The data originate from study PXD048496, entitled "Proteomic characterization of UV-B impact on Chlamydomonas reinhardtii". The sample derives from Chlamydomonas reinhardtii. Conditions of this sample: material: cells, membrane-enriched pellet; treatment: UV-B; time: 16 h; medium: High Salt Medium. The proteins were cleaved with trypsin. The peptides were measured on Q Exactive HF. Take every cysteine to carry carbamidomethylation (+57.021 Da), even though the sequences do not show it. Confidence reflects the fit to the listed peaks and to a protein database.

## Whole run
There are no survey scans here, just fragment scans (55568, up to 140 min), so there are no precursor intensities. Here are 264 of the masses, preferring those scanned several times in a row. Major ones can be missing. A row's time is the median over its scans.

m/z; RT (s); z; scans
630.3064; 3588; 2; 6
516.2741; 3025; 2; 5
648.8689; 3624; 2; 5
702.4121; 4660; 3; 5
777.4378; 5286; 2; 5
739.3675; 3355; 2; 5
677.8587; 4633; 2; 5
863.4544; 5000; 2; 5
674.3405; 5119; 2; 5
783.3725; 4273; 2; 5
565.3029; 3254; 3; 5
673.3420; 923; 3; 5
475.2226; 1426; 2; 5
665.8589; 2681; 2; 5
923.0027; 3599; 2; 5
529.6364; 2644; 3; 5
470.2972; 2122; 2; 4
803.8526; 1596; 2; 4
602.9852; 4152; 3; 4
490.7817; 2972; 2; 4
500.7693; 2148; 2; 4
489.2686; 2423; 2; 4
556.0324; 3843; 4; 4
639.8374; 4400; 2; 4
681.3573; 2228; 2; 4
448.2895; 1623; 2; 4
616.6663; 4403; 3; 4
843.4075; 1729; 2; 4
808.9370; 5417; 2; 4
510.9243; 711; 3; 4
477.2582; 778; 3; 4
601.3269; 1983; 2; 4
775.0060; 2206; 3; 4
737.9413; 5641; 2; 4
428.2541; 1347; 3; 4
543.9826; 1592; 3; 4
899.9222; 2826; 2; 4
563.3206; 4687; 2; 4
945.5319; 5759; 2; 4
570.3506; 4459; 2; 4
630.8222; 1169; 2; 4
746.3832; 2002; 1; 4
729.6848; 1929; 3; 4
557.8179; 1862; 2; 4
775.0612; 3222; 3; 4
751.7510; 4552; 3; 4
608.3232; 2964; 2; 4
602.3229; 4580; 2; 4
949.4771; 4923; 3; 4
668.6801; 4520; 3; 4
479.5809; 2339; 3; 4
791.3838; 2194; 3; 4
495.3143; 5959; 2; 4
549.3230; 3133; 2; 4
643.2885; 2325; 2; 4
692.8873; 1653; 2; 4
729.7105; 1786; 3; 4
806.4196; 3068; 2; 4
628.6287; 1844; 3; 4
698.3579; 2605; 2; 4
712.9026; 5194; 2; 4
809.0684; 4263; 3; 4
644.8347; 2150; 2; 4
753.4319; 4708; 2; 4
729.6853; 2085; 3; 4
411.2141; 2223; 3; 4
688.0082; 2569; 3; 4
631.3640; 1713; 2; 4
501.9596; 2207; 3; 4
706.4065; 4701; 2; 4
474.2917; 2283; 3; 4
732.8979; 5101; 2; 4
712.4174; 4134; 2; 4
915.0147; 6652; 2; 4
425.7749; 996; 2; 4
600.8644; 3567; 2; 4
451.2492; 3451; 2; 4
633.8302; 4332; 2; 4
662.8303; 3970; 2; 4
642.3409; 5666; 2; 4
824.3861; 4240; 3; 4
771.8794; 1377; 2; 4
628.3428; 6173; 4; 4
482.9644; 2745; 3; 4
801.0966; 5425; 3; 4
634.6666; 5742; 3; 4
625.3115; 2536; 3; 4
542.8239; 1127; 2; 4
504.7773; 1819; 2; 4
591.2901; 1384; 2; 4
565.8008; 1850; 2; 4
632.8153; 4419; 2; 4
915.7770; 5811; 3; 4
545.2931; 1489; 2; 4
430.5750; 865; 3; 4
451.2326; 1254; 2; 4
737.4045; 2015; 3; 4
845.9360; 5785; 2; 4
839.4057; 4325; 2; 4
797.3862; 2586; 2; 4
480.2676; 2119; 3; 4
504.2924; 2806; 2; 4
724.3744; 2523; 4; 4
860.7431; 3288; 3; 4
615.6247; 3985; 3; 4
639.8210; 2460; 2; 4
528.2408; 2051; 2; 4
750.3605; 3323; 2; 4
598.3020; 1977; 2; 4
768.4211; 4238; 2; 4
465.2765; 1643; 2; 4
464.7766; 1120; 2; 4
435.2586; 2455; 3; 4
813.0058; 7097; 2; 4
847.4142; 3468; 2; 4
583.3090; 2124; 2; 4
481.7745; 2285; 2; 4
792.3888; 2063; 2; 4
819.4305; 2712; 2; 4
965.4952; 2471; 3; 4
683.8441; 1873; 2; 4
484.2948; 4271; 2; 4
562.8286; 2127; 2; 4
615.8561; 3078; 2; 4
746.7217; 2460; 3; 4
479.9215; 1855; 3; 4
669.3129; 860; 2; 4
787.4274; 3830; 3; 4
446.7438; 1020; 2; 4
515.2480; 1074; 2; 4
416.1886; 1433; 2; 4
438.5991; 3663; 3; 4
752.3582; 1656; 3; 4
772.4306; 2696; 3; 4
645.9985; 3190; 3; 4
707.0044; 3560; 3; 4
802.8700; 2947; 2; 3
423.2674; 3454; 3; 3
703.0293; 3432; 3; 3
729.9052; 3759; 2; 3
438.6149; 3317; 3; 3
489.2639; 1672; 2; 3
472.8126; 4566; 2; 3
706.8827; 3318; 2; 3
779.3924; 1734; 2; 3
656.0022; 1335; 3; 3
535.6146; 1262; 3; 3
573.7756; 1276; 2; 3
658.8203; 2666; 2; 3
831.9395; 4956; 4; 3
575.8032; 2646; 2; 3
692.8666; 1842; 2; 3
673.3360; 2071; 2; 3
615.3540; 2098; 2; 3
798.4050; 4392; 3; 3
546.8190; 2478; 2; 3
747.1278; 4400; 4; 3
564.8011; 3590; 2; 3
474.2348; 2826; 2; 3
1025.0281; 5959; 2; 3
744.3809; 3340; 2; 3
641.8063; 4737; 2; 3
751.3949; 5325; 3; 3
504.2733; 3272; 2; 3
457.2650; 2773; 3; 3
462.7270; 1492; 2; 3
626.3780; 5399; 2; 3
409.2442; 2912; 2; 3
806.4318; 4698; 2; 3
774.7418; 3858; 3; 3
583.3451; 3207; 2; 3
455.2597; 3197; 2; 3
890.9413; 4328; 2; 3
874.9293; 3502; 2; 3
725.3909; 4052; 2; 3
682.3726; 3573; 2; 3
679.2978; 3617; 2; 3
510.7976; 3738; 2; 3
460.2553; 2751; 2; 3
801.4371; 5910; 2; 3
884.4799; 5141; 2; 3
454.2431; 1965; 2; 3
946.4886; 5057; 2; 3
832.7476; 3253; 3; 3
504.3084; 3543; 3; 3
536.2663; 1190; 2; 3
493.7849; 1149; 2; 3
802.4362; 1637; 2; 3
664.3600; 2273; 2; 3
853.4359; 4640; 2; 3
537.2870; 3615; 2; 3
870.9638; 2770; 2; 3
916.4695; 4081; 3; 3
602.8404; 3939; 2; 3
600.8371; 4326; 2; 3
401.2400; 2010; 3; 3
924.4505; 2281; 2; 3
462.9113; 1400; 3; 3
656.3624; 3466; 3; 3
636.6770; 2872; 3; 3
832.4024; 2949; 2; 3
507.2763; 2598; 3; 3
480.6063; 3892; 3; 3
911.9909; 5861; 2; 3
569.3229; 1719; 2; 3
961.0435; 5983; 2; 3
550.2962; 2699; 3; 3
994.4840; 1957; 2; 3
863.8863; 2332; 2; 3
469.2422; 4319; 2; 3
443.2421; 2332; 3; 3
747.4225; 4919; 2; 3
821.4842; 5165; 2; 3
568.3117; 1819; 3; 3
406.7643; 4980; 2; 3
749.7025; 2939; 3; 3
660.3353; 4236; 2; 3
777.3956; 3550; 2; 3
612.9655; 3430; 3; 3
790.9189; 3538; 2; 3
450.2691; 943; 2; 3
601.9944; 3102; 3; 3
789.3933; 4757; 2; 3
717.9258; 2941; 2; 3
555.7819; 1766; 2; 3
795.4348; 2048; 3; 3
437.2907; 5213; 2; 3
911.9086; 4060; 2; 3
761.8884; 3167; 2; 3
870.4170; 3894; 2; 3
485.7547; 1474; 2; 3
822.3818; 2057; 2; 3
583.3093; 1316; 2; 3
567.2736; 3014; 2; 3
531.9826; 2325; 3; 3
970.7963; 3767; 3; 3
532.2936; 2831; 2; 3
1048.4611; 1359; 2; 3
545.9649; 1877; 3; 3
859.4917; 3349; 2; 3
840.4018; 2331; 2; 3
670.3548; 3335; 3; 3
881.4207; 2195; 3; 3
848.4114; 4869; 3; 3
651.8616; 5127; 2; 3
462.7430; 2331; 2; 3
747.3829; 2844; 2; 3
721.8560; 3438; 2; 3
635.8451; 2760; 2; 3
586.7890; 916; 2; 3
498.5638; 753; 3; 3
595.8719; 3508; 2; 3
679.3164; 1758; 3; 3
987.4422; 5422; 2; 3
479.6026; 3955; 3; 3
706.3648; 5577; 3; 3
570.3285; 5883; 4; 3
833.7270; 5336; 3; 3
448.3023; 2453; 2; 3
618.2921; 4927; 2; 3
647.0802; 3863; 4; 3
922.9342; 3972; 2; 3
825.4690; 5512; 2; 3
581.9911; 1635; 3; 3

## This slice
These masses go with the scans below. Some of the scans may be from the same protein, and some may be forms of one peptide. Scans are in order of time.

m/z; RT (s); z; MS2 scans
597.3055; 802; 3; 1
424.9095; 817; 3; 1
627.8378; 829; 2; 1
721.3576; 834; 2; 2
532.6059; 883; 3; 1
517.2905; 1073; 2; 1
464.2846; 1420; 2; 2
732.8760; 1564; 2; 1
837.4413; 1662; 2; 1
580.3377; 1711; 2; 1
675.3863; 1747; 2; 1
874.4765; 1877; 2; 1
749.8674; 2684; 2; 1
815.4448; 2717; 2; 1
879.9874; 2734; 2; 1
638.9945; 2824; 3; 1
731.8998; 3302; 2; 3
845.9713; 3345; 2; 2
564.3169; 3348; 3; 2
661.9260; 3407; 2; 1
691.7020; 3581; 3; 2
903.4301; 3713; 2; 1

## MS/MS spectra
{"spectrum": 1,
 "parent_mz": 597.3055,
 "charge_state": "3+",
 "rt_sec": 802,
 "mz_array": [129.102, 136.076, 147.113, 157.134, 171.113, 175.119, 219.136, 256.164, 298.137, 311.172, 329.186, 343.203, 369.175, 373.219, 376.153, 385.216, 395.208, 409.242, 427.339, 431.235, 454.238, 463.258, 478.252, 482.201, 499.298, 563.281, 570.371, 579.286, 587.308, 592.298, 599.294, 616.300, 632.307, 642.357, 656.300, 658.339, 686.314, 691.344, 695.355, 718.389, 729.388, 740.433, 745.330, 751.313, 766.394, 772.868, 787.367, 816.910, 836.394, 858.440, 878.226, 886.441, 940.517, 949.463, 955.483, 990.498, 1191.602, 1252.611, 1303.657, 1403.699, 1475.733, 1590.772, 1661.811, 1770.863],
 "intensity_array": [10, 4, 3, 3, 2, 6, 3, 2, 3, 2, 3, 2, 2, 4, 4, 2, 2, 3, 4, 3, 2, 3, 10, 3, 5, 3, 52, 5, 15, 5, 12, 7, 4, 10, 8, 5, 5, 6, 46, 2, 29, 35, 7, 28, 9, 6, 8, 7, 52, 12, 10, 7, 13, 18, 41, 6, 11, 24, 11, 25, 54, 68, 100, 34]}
Top candidate: KADATALEEVSNRTER (probable, 90%)
Protein: C1q domain-containing protein (CHLRE_02g118750v5, A0A2K3E3H6)
Annotation: 1661.811 [y15]; 1590.772 [y14]; 1475.733 [y13]; 1303.657 [y11]; 175.119 [y1]; 990.498 [y8]; 298.137 [b3-NH3]; 431.235 [y7^2]; 369.175 [b4-NH3]

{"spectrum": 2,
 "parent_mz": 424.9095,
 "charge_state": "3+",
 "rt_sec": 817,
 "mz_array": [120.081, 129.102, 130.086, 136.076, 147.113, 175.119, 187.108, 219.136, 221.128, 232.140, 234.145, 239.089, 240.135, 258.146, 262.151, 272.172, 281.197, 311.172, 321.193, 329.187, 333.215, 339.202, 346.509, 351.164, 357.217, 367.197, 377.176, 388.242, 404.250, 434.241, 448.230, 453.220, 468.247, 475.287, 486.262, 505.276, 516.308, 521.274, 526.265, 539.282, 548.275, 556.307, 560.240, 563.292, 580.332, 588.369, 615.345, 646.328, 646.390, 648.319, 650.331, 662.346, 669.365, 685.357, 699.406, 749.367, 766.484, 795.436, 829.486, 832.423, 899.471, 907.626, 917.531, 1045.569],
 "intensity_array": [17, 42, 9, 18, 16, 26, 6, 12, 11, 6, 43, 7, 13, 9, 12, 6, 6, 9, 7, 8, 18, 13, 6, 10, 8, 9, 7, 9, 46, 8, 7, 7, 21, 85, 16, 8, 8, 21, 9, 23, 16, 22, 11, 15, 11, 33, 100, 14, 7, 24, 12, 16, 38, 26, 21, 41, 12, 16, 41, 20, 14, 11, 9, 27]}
Top candidate: EKVEAQLAAVSK (secure, 99%)
Protein: Uncharacterized protein (CHLRE_06g278255v5, A0A2K3DPC8)
Annotation: 475.287 [y5]; 404.250 [y4]; 234.145 [y2]; 129.102 [y1-H2O]; 588.369 [y6]; 685.357 [b6]; 539.282 [b5-H2O]; 699.406 [y7-NH3]; 468.247 [b4-H2O]; 333.215 [y3]; 486.262 [b4]; 147.113 [y1]; 899.471 [y9-NH3]; 339.202 [b3-H2O]; 240.135 [b2-H2O]; 258.146 [b2]; 130.086 [y1-NH3]; 357.217 [b3]

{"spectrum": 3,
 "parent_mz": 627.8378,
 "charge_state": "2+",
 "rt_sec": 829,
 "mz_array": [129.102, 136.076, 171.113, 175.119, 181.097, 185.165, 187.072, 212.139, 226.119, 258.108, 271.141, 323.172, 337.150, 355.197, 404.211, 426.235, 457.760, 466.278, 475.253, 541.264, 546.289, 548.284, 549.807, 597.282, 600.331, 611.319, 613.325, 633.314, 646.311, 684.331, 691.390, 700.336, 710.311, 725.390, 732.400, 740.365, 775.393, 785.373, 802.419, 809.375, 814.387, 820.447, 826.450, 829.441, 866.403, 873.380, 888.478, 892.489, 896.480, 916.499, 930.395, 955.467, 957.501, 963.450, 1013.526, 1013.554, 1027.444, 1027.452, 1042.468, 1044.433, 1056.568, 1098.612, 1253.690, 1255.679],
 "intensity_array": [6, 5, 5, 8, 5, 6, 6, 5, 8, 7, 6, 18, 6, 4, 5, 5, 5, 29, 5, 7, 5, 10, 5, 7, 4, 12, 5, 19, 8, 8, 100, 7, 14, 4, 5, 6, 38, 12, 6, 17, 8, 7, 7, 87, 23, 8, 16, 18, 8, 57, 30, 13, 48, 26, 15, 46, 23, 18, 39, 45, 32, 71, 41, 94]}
Top candidate: PTVGAPVSAADAAK (secure, 99%)
Protein: Uncharacterized protein (CHLRE_06g300550v5, A0A2K3DQY7)
Annotation: 829.441 [y9]; 957.501 [y11]; 1056.568 [y12]; 633.314 [y7]; 226.119 [int GAP]; 258.108 [int AAD]; 541.264 [int PVSAAD]; 129.102 [y1-H2O]; 181.097 [b2-H2O]; 426.235 [b5]; 546.289 [y6]; 171.113 [a2]; 475.253 [y5]; 404.211 [y4]; 732.400 [y8]; 355.197 [b4]

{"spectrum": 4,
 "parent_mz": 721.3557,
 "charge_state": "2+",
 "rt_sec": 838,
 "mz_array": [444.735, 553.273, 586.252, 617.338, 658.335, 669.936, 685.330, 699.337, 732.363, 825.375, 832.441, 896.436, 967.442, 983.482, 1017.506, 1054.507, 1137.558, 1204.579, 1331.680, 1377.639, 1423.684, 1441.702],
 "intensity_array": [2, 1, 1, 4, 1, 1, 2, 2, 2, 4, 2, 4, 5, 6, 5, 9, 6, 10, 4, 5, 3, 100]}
Top candidate: [-17.0265]-QLAEERDAATQAR (probable, 90%)
Protein: Uncharacterized protein (CHLRE_06g278255v5, A0A2K3DPC8)
Annotation: 1441.702 [prec]; 967.442 [b9]; 1017.506 [y9]; 825.375 [b7]; 617.338 [y6]; 732.363 [y7]; 444.735 [y8^2]

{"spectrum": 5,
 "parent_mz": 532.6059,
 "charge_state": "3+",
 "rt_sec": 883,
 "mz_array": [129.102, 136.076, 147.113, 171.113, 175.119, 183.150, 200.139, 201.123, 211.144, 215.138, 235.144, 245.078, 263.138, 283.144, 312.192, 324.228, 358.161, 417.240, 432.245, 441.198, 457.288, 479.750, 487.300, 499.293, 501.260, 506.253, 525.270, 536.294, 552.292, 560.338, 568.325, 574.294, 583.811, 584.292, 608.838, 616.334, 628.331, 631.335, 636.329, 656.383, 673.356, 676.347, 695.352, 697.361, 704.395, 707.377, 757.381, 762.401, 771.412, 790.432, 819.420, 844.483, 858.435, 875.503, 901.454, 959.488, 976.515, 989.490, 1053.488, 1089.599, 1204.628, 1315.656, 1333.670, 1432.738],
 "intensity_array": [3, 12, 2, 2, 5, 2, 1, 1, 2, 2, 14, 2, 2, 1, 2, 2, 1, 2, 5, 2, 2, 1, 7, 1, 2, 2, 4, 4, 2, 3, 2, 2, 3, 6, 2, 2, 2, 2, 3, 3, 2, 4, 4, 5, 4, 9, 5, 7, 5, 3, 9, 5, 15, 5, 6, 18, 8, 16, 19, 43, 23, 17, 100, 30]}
Top candidate: YVEDITSTNRIER (secure, 99%)
Protein: ACT domain-containing protein (CHLRE_01g055453v5, A0A2K3E8D8)
Annotation: 1333.670 [y11]; 1089.599 [y9]; 1432.738 [y12]; 1204.628 [y10]; 959.488 [y8-NH3]; 1315.656 [y11-H2O]; 858.435 [y7-NH3]; 235.144 [a2]; 136.076 [Imm-Y]; 976.515 [y8]; 175.119 [y1]; 771.412 [y6-NH3]; 536.294 [y9-H2O^2]; 245.078 [int ED]; 215.138 [int IT]; 263.138 [b2]; 358.161 [int EDI]

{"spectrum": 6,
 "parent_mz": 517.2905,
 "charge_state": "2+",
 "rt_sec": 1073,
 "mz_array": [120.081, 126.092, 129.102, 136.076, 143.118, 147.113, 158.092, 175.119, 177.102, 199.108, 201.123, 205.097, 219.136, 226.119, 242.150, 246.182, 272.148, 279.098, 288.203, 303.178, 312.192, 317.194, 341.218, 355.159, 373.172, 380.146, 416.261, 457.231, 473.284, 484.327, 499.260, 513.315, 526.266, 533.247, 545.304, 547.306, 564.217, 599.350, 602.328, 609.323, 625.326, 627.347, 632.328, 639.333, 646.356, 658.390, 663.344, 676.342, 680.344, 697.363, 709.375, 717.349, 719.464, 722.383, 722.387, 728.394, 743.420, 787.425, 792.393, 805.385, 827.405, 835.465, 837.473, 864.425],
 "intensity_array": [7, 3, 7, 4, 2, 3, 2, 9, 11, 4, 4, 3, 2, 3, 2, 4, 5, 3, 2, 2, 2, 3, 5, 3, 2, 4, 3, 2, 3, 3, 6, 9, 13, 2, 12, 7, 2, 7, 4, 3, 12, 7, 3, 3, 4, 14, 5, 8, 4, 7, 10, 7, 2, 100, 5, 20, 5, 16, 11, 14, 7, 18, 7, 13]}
Top candidate: TPIPVSYTR (probable, 90%)
Protein: Uncharacterized protein (CHLRE_06g261750v5, A0A2K3DMS8)
Annotation: 722.383 [y6]; 835.465 [y7]; 526.266 [y4]; 625.326 [y5]; 175.119 [y1]; 136.076 [Imm-Y]; 199.108 [b2]; 312.192 [b3]; 158.092 [y1-NH3]

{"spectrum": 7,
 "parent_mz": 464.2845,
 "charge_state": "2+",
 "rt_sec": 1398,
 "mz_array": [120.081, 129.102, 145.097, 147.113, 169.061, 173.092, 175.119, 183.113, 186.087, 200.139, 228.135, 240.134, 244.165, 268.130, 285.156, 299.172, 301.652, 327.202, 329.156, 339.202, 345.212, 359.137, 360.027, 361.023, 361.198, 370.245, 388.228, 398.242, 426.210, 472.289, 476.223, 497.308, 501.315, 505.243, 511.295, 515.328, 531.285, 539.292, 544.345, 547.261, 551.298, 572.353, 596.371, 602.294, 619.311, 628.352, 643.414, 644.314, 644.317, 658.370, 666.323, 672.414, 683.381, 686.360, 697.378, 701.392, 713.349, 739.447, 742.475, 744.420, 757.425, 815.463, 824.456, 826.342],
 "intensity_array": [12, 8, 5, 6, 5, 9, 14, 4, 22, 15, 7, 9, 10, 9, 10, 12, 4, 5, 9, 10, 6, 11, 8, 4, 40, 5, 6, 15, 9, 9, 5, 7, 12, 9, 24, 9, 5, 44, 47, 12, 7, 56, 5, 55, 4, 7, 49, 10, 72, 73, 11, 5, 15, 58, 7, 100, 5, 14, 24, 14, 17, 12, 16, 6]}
Top candidate: ANVVANLVK (secure, 99%)
Protein: ACT domain-containing protein (CHLRE_01g055453v5, A0A2K3E8D8)
Annotation: 643.414 [y6]; 544.345 [y5]; 742.475 [y7]; 186.087 [b2]; 285.156 [b3]; 268.130 [b3-NH3]; 129.102 [y1-H2O]; 551.298 [b6-H2O]; 147.113 [y1]; 169.061 [b2-NH3]
Apparently also in the isolation window: GRDPLFVPCTPK (3+), giving 244.165 [y2]; 329.156 [b3]; 345.212 [y3]; 426.210 [b4]; 505.243 [y4]; 539.292 [b5]; 602.294 [y5]; 686.360 [b6]

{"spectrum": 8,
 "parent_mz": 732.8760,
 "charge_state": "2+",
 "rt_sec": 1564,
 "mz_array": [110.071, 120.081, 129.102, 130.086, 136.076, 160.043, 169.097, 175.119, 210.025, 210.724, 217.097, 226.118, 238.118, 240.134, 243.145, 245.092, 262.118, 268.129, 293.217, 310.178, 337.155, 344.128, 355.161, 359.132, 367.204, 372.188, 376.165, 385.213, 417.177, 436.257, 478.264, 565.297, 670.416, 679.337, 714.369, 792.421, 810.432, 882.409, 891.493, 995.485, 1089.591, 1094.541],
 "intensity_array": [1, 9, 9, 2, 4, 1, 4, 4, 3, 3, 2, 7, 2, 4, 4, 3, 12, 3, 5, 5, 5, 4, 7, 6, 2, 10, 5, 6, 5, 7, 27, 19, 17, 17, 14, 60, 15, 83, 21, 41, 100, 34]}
Top candidate: FNNPTVLNSPAYK (secure, 99%)
Protein: Protein kinase domain-containing protein (CHLRE_06g310100v5, A0A2K3DRM4)
Annotation: 1089.591 [y10]; 792.421 [y7]; 478.264 [y4]; 891.493 [y8]; 565.297 [y5]; 679.337 [y6]; 262.118 [b2]; 120.081 [Imm-F]; 129.102 [y1-H2O]; 359.132 [b3-NH3]; 310.178 [y2]; 376.165 [b3]; 169.097 [int PA]; 136.076 [Imm-Y]; 245.092 [b2-NH3]; 130.086 [y1-NH3]

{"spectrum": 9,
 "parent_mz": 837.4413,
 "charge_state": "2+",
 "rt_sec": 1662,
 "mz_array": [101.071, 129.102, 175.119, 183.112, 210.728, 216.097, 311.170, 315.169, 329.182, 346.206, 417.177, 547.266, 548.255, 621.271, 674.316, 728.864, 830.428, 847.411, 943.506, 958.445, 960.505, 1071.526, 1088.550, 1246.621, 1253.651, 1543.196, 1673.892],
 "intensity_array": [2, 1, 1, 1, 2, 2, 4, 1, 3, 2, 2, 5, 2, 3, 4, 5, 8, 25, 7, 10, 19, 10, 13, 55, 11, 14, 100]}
Top candidate: LSQVSAQLTQAEEAAK (probable, 90%)
Protein: Uncharacterized protein (CHLRE_06g278255v5, A0A2K3DPC8)
Annotation: 1246.621 [y12]; 847.411 [y8]; 960.505 [y9]; 1088.550 [y10]; 1071.526 [y10-NH3]; 547.266 [y5]; 728.864 [y14-NH3^2]; 311.170 [b3-H2O]; 329.182 [b3]; 101.071 [Imm-Q]; 216.097 [int SQ]; 129.102 [y1-H2O]; 183.112 [b2-H2O]

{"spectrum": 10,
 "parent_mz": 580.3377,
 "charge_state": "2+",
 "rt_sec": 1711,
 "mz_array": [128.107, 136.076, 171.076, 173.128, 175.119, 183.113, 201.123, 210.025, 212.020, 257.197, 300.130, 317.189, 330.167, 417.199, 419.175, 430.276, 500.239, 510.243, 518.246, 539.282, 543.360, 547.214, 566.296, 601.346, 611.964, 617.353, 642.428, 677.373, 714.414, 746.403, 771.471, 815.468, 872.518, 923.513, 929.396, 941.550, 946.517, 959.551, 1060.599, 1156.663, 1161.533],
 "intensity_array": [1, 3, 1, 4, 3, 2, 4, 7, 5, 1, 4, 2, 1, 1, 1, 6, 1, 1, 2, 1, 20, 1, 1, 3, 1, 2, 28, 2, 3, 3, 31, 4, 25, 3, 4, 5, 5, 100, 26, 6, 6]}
Top candidate: VTSTEVLLAAR (secure, 99%)
Protein: Serine/threonine-protein phosphatase 2A 55 kDa regulatory subunit B (CHLRE_01g055420v5, A8JCR1)
Annotation: 959.551 [y9]; 771.471 [y7]; 642.428 [y6]; 1060.599 [y10]; 872.518 [y8]; 543.360 [y5]; 430.276 [y4]; 173.128 [a2]; 201.123 [b2]; 175.119 [y1]; 518.246 [b5]; 317.189 [y3]; 183.113 [b2-H2O]; 417.199 [int STEV]; 500.239 [b5-H2O]; 330.167 [int TEV]; 419.175 [int TSTE]

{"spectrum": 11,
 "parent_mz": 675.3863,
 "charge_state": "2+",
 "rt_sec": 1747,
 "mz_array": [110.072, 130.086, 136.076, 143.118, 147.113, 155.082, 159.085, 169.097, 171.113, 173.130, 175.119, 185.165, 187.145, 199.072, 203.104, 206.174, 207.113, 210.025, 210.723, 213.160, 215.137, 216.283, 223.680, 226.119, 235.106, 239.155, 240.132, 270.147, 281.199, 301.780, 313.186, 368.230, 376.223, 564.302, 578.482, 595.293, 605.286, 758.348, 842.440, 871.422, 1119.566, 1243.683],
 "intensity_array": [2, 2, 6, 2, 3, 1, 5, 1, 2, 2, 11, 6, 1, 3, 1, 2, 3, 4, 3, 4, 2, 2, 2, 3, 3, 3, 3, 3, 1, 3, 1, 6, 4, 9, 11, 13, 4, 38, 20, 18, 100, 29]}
Top candidate: none found

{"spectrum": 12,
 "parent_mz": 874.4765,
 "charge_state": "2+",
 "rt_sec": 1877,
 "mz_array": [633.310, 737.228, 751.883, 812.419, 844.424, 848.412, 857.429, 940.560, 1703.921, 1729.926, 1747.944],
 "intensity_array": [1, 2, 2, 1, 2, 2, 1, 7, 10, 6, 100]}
Top candidate: TYATNTRPLQLLNSR (uncertain, 60%)
Protein: Carbonic anhydrase (CAH3, Q39588), if the peptide is right
Annotation: 1747.944 [prec]; 940.560 [y8]

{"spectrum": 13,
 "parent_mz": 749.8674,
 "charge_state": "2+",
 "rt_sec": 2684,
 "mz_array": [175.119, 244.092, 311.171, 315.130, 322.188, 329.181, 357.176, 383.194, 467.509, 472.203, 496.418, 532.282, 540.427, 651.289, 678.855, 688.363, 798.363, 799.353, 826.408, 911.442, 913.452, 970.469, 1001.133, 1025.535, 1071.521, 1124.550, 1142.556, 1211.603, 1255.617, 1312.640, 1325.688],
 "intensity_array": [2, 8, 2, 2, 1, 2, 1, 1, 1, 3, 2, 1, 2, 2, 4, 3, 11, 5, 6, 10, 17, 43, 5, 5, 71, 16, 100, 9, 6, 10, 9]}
Top candidate: GDAIATGSYNNLFR (secure, 99%)
Protein: Serine/threonine-protein phosphatase 2A 55 kDa regulatory subunit B (CHLRE_01g055420v5, A8JCR1)
Annotation: 1142.556 [y10]; 1071.521 [y9]; 970.469 [y8]; 913.452 [y7]; 1124.550 [y10-H2O]; 244.092 [b3]; 826.408 [y6]; 175.119 [y1]; 329.181 [a4]; 532.282 [y4-NH3]; 322.188 [y2]; 357.176 [b4]

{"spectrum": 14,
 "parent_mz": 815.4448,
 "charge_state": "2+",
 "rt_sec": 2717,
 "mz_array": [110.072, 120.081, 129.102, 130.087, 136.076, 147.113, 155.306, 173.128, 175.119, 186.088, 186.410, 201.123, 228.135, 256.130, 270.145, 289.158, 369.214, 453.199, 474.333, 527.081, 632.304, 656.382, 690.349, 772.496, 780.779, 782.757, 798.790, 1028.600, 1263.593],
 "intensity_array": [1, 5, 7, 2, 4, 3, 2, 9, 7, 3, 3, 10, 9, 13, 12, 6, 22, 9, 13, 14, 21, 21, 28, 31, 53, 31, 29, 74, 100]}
Top candidate: SLSANEANAVQATLLK (probable, 90%)
Protein: Protein kinase domain-containing protein (CHLRE_06g310100v5, A0A2K3DRM4)
Annotation: 1028.600 [y10]; 772.496 [y7]; 474.333 [y4]; 270.145 [b3-H2O]; 201.123 [b2]; 173.128 [a2]; 129.102 [y1-H2O]; 147.113 [y1]; 130.087 [y1-NH3]

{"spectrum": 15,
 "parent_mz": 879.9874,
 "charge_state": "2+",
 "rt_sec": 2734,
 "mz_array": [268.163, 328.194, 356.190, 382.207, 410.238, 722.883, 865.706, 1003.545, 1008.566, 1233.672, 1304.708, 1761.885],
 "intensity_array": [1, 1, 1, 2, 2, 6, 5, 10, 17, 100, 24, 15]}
Top candidate: AGVGAVAPGAPLMPQAPVR (uncertain, 60%)
Protein: Uncharacterized protein (CHLRE_06g261750v5, A0A2K3DMS8), if the peptide is right
Annotation: 1233.672 [y12]; 1304.708 [y13]; 1008.566 [y9]; 356.190 [b5]; 268.163 [int VAP]

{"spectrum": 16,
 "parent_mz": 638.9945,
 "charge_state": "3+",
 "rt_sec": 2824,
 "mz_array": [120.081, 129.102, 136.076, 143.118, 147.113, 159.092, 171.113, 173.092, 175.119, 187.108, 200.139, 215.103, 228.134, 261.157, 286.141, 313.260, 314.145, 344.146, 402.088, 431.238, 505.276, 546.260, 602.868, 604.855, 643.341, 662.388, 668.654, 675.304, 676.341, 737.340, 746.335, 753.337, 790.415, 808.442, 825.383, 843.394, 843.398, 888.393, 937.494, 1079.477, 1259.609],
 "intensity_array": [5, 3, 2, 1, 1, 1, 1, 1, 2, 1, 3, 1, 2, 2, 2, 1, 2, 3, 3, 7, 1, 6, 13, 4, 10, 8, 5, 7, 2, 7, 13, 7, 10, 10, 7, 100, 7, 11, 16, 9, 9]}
Top candidate: NIANQAVTFIPAEDQAGR (probable, 90%)
Protein: Uncharacterized protein (CHLRE_06g261750v5, A0A2K3DMS8)
Annotation: 843.394 [y8]; 746.335 [y7]; 825.383 [y8-H2O]; 675.304 [y6]; 431.238 [y4]; 546.260 [y5]; 120.081 [Imm-F]; 200.139 [a2]; 261.157 [int FI]; 175.119 [y1]; 314.145 [int ANQ]; 228.134 [b2]; 143.118 [int AV-CO]; 171.113 [int AV]

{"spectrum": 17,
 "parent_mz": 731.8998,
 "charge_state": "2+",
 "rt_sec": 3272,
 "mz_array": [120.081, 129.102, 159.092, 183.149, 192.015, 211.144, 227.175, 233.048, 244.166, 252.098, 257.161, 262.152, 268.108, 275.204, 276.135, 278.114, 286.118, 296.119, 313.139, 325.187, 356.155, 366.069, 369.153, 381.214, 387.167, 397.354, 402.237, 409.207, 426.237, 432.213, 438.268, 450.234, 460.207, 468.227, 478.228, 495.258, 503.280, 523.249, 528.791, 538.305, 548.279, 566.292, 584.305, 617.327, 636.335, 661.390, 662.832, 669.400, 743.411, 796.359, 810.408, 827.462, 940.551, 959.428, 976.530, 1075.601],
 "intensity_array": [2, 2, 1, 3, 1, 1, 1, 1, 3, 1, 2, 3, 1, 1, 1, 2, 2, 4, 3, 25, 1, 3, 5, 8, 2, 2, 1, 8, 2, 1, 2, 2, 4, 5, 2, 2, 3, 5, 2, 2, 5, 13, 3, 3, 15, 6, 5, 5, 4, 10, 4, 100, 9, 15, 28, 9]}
Top candidate: [-17.0265]-QSPINIPLNTSAPK (secure, 99%)
Protein: Carbonic anhydrase (CAH3, Q39588)
Annotation: 827.462 [y8]; 325.187 [int PIN]; 636.335 [b6]; 940.551 [y9]; 409.207 [b4]; 381.214 [a4]; 523.249 [b5]; 296.119 [b3]; 183.149 [int PI-CO]; 503.280 [y5]; 244.166 [y2]; 617.327 [y6]; 584.305 [int PLNTSA]; 426.237 [int PLNT]; 495.258 [a5]; 278.114 [b3-H2O]; 438.268 [int PINI]; 129.102 [y1-H2O]; 211.144 [int PI]; 402.237 [y4]

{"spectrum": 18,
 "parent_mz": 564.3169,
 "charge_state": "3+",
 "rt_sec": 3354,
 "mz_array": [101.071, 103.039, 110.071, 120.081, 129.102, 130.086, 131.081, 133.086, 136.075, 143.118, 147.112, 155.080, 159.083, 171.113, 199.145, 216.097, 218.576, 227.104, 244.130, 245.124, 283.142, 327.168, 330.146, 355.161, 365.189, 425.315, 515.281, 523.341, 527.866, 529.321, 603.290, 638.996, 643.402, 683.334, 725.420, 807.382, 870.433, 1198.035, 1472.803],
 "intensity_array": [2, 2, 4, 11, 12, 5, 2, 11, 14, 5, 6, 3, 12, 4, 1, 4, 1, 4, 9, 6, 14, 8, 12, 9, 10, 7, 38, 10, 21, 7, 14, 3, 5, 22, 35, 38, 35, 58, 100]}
Top candidate: SAGIPEQIAVPLPEAAK (probable, 90%)
Protein: ACT domain-containing protein (CHLRE_01g055453v5, A0A2K3E8D8)
Annotation: 515.281 [y5]; 725.420 [y7]; 683.334 [b7]; 129.102 [y1-H2O]; 147.112 [y1]; 130.086 [y1-NH3]; 216.097 [b3]; 101.071 [Imm-Q]; 131.081 [a2]

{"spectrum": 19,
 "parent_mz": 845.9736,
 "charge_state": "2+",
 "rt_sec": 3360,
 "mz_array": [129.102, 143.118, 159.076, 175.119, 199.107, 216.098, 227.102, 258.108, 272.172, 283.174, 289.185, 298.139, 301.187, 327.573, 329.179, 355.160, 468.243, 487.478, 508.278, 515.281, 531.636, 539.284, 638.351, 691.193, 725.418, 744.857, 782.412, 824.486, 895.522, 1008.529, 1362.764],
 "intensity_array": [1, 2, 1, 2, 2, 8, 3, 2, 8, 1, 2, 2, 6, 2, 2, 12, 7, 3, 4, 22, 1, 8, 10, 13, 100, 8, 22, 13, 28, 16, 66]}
The same neutral mass as scan 18, at another charge and at about the same time. Recurring here: that scan's b3, y5 and y7.
Top candidate: SAGIPEQIAVPLPEAAK (secure, 99%)
Protein: ACT domain-containing protein (CHLRE_01g055453v5, A0A2K3E8D8)
Annotation: 725.418 [y7]; 1362.764 [y13]; 895.522 [y9]; 515.281 [y5]; 824.486 [y8]; 355.160 [int PEQ]; 638.351 [int PEQIAV]; 539.284 [int PEQIA]; 216.098 [b3]; 468.243 [int IPEQ]; 301.187 [a4]; 508.278 [int PLPEA]; 227.102 [int PE]; 298.139 [int PEA]; 289.185 [y3]; 199.107 [int PE-CO]; 329.179 [b4]; 258.108 [int EQ]; 159.076 [b2]; 129.102 [y1-H2O]

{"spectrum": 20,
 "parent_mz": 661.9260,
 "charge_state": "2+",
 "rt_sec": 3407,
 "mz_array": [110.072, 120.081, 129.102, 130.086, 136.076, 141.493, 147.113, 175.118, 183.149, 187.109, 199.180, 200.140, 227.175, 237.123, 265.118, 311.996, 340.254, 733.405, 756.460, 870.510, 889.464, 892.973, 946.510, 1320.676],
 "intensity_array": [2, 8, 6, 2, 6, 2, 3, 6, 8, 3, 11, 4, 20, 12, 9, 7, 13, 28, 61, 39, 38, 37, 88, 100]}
Top candidate: ILILNPAGTAIVK (probable, 90%)
Protein: Bardet-biedl syndrome 1 protein (BBS1, A0ABF7PHF7)
Annotation: 756.460 [y8]; 870.510 [y9]; 227.175 [b2]; 199.180 [a2]; 129.102 [y1-H2O]; 147.113 [y1]; 130.086 [y1-NH3]

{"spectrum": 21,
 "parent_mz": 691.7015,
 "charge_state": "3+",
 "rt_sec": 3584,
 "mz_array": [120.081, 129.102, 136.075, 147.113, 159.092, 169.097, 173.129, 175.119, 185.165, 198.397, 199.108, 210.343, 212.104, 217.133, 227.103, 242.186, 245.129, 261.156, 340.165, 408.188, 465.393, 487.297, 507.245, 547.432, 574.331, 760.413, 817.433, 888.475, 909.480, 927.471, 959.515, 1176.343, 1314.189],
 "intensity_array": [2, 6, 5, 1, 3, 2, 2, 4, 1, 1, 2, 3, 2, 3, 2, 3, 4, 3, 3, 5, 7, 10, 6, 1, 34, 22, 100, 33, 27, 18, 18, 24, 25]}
Top candidate: LKPFYPEPAAAAGWSLQAR (probable, 90%)
Protein: Uncharacterized protein (CHLRE_02g079800v5, A0A2K3E0I6)
Annotation: 817.433 [y7]; 574.331 [y5]; 888.475 [y8]; 760.413 [y6]; 959.515 [y9]; 487.297 [y4]; 136.075 [Imm-Y]; 245.129 [int PF]; 175.119 [y1]; 217.133 [int PF-CO]; 159.092 [Imm-W]; 242.186 [b2]; 227.103 [int PE]; 120.081 [Imm-F]; 169.097 [int PA]; 199.108 [int PE-CO]

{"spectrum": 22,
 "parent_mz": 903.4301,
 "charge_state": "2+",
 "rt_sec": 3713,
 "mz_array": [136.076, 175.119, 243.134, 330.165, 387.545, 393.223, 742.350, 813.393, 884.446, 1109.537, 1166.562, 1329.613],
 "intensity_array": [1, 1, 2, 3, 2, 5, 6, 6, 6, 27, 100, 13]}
Top candidate: LESFYGPQAAAYDAFR (secure, 99%)
Protein: Betaine lipid synthase (BTA1, Q6DN05)
Annotation: 1166.562 [y11]; 1109.537 [y10]; 1329.613 [y12]; 813.393 [y7]; 742.350 [y6]; 393.223 [y3]; 330.165 [b3]; 243.134 [b2]; 175.119 [y1]; 136.076 [Imm-Y]

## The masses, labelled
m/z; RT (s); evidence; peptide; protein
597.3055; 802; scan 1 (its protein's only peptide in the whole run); KADATALEEVSNRTER; C1q domain-containing protein (A0A2K3E3H6) (rests on one peptide)
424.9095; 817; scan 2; EKVEAQLAAVSK; Uncharacterized protein (A0A2K3DPC8)
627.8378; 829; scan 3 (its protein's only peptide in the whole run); PTVGAPVSAADAAK; Uncharacterized protein (A0A2K3DQY7) (rests on one peptide)
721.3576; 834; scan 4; [-17.0265]-QLAEERDAATQAR; Uncharacterized protein (A0A2K3DPC8)
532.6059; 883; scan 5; YVEDITSTNRIER; ACT domain-containing protein (A0A2K3E8D8)
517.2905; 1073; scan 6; TPIPVSYTR; Uncharacterized protein (A0A2K3DMS8)
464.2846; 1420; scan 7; ANVVANLVK; ACT domain-containing protein (A0A2K3E8D8)
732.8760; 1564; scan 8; FNNPTVLNSPAYK; Protein kinase domain-containing protein (A0A2K3DRM4)
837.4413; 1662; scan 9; LSQVSAQLTQAEEAAK; Uncharacterized protein (A0A2K3DPC8)
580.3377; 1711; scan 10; VTSTEVLLAAR; Serine/threonine-protein phosphatase 2A 55 kDa regulatory subunit B (A8JCR1)
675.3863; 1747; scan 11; no label; -
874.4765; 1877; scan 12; TYATNTRPLQLLNSR (uncertain); CAH3, if the peptide is right
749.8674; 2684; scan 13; GDAIATGSYNNLFR; Serine/threonine-protein phosphatase 2A 55 kDa regulatory subunit B (A8JCR1)
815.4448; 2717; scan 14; SLSANEANAVQATLLK; Protein kinase domain-containing protein (A0A2K3DRM4)
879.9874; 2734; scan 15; AGVGAVAPGAPLMPQAPVR (uncertain); Uncharacterized protein (A0A2K3DMS8), if the peptide is right
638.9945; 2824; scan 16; NIANQAVTFIPAEDQAGR; Uncharacterized protein (A0A2K3DMS8)
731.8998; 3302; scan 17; [-17.0265]-QSPINIPLNTSAPK; CAH3
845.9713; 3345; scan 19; SAGIPEQIAVPLPEAAK; ACT domain-containing protein (A0A2K3E8D8)
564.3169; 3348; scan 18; SAGIPEQIAVPLPEAAK; ACT domain-containing protein (A0A2K3E8D8)
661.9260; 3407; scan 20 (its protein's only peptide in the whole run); ILILNPAGTAIVK; BBS1 (rests on one peptide)
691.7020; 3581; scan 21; LKPFYPEPAAAAGWSLQAR; Uncharacterized protein (A0A2K3E0I6)
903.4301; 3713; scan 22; LESFYGPQAAAYDAFR; BTA1

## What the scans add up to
- Scans 2, 4 and 9: 3 peptides of Uncharacterized protein (CHLRE_06g278255v5, A0A2K3DPC8). These scans cover residues 528-552 and 780-795 of its 1033 residues.
- Scans 5, 7, 18 and 19: 3 peptides of ACT domain-containing protein (CHLRE_01g055453v5, A0A2K3E8D8). These scans cover residues 128-136, 146-158 and 239-255 of its 492 residues.
- Scans 6 and 16: 2 peptides of Uncharacterized protein (CHLRE_06g261750v5, A0A2K3DMS8). These scans cover residues 177-194 and 288-296 of its 668 residues. Scan 15 may belong here too.
- Scans 8 and 14: 2 peptides of Protein kinase domain-containing protein (CHLRE_06g310100v5, A0A2K3DRM4). These scans cover residues 89-104 and 641-653 of its 1018 residues.
- Scans 10 and 13: 2 peptides of Serine/threonine-protein phosphatase 2A 55 kDa regulatory subunit B (CHLRE_01g055420v5, A8JCR1). These scans cover residues 183-193 and 380-393 of its 478 residues.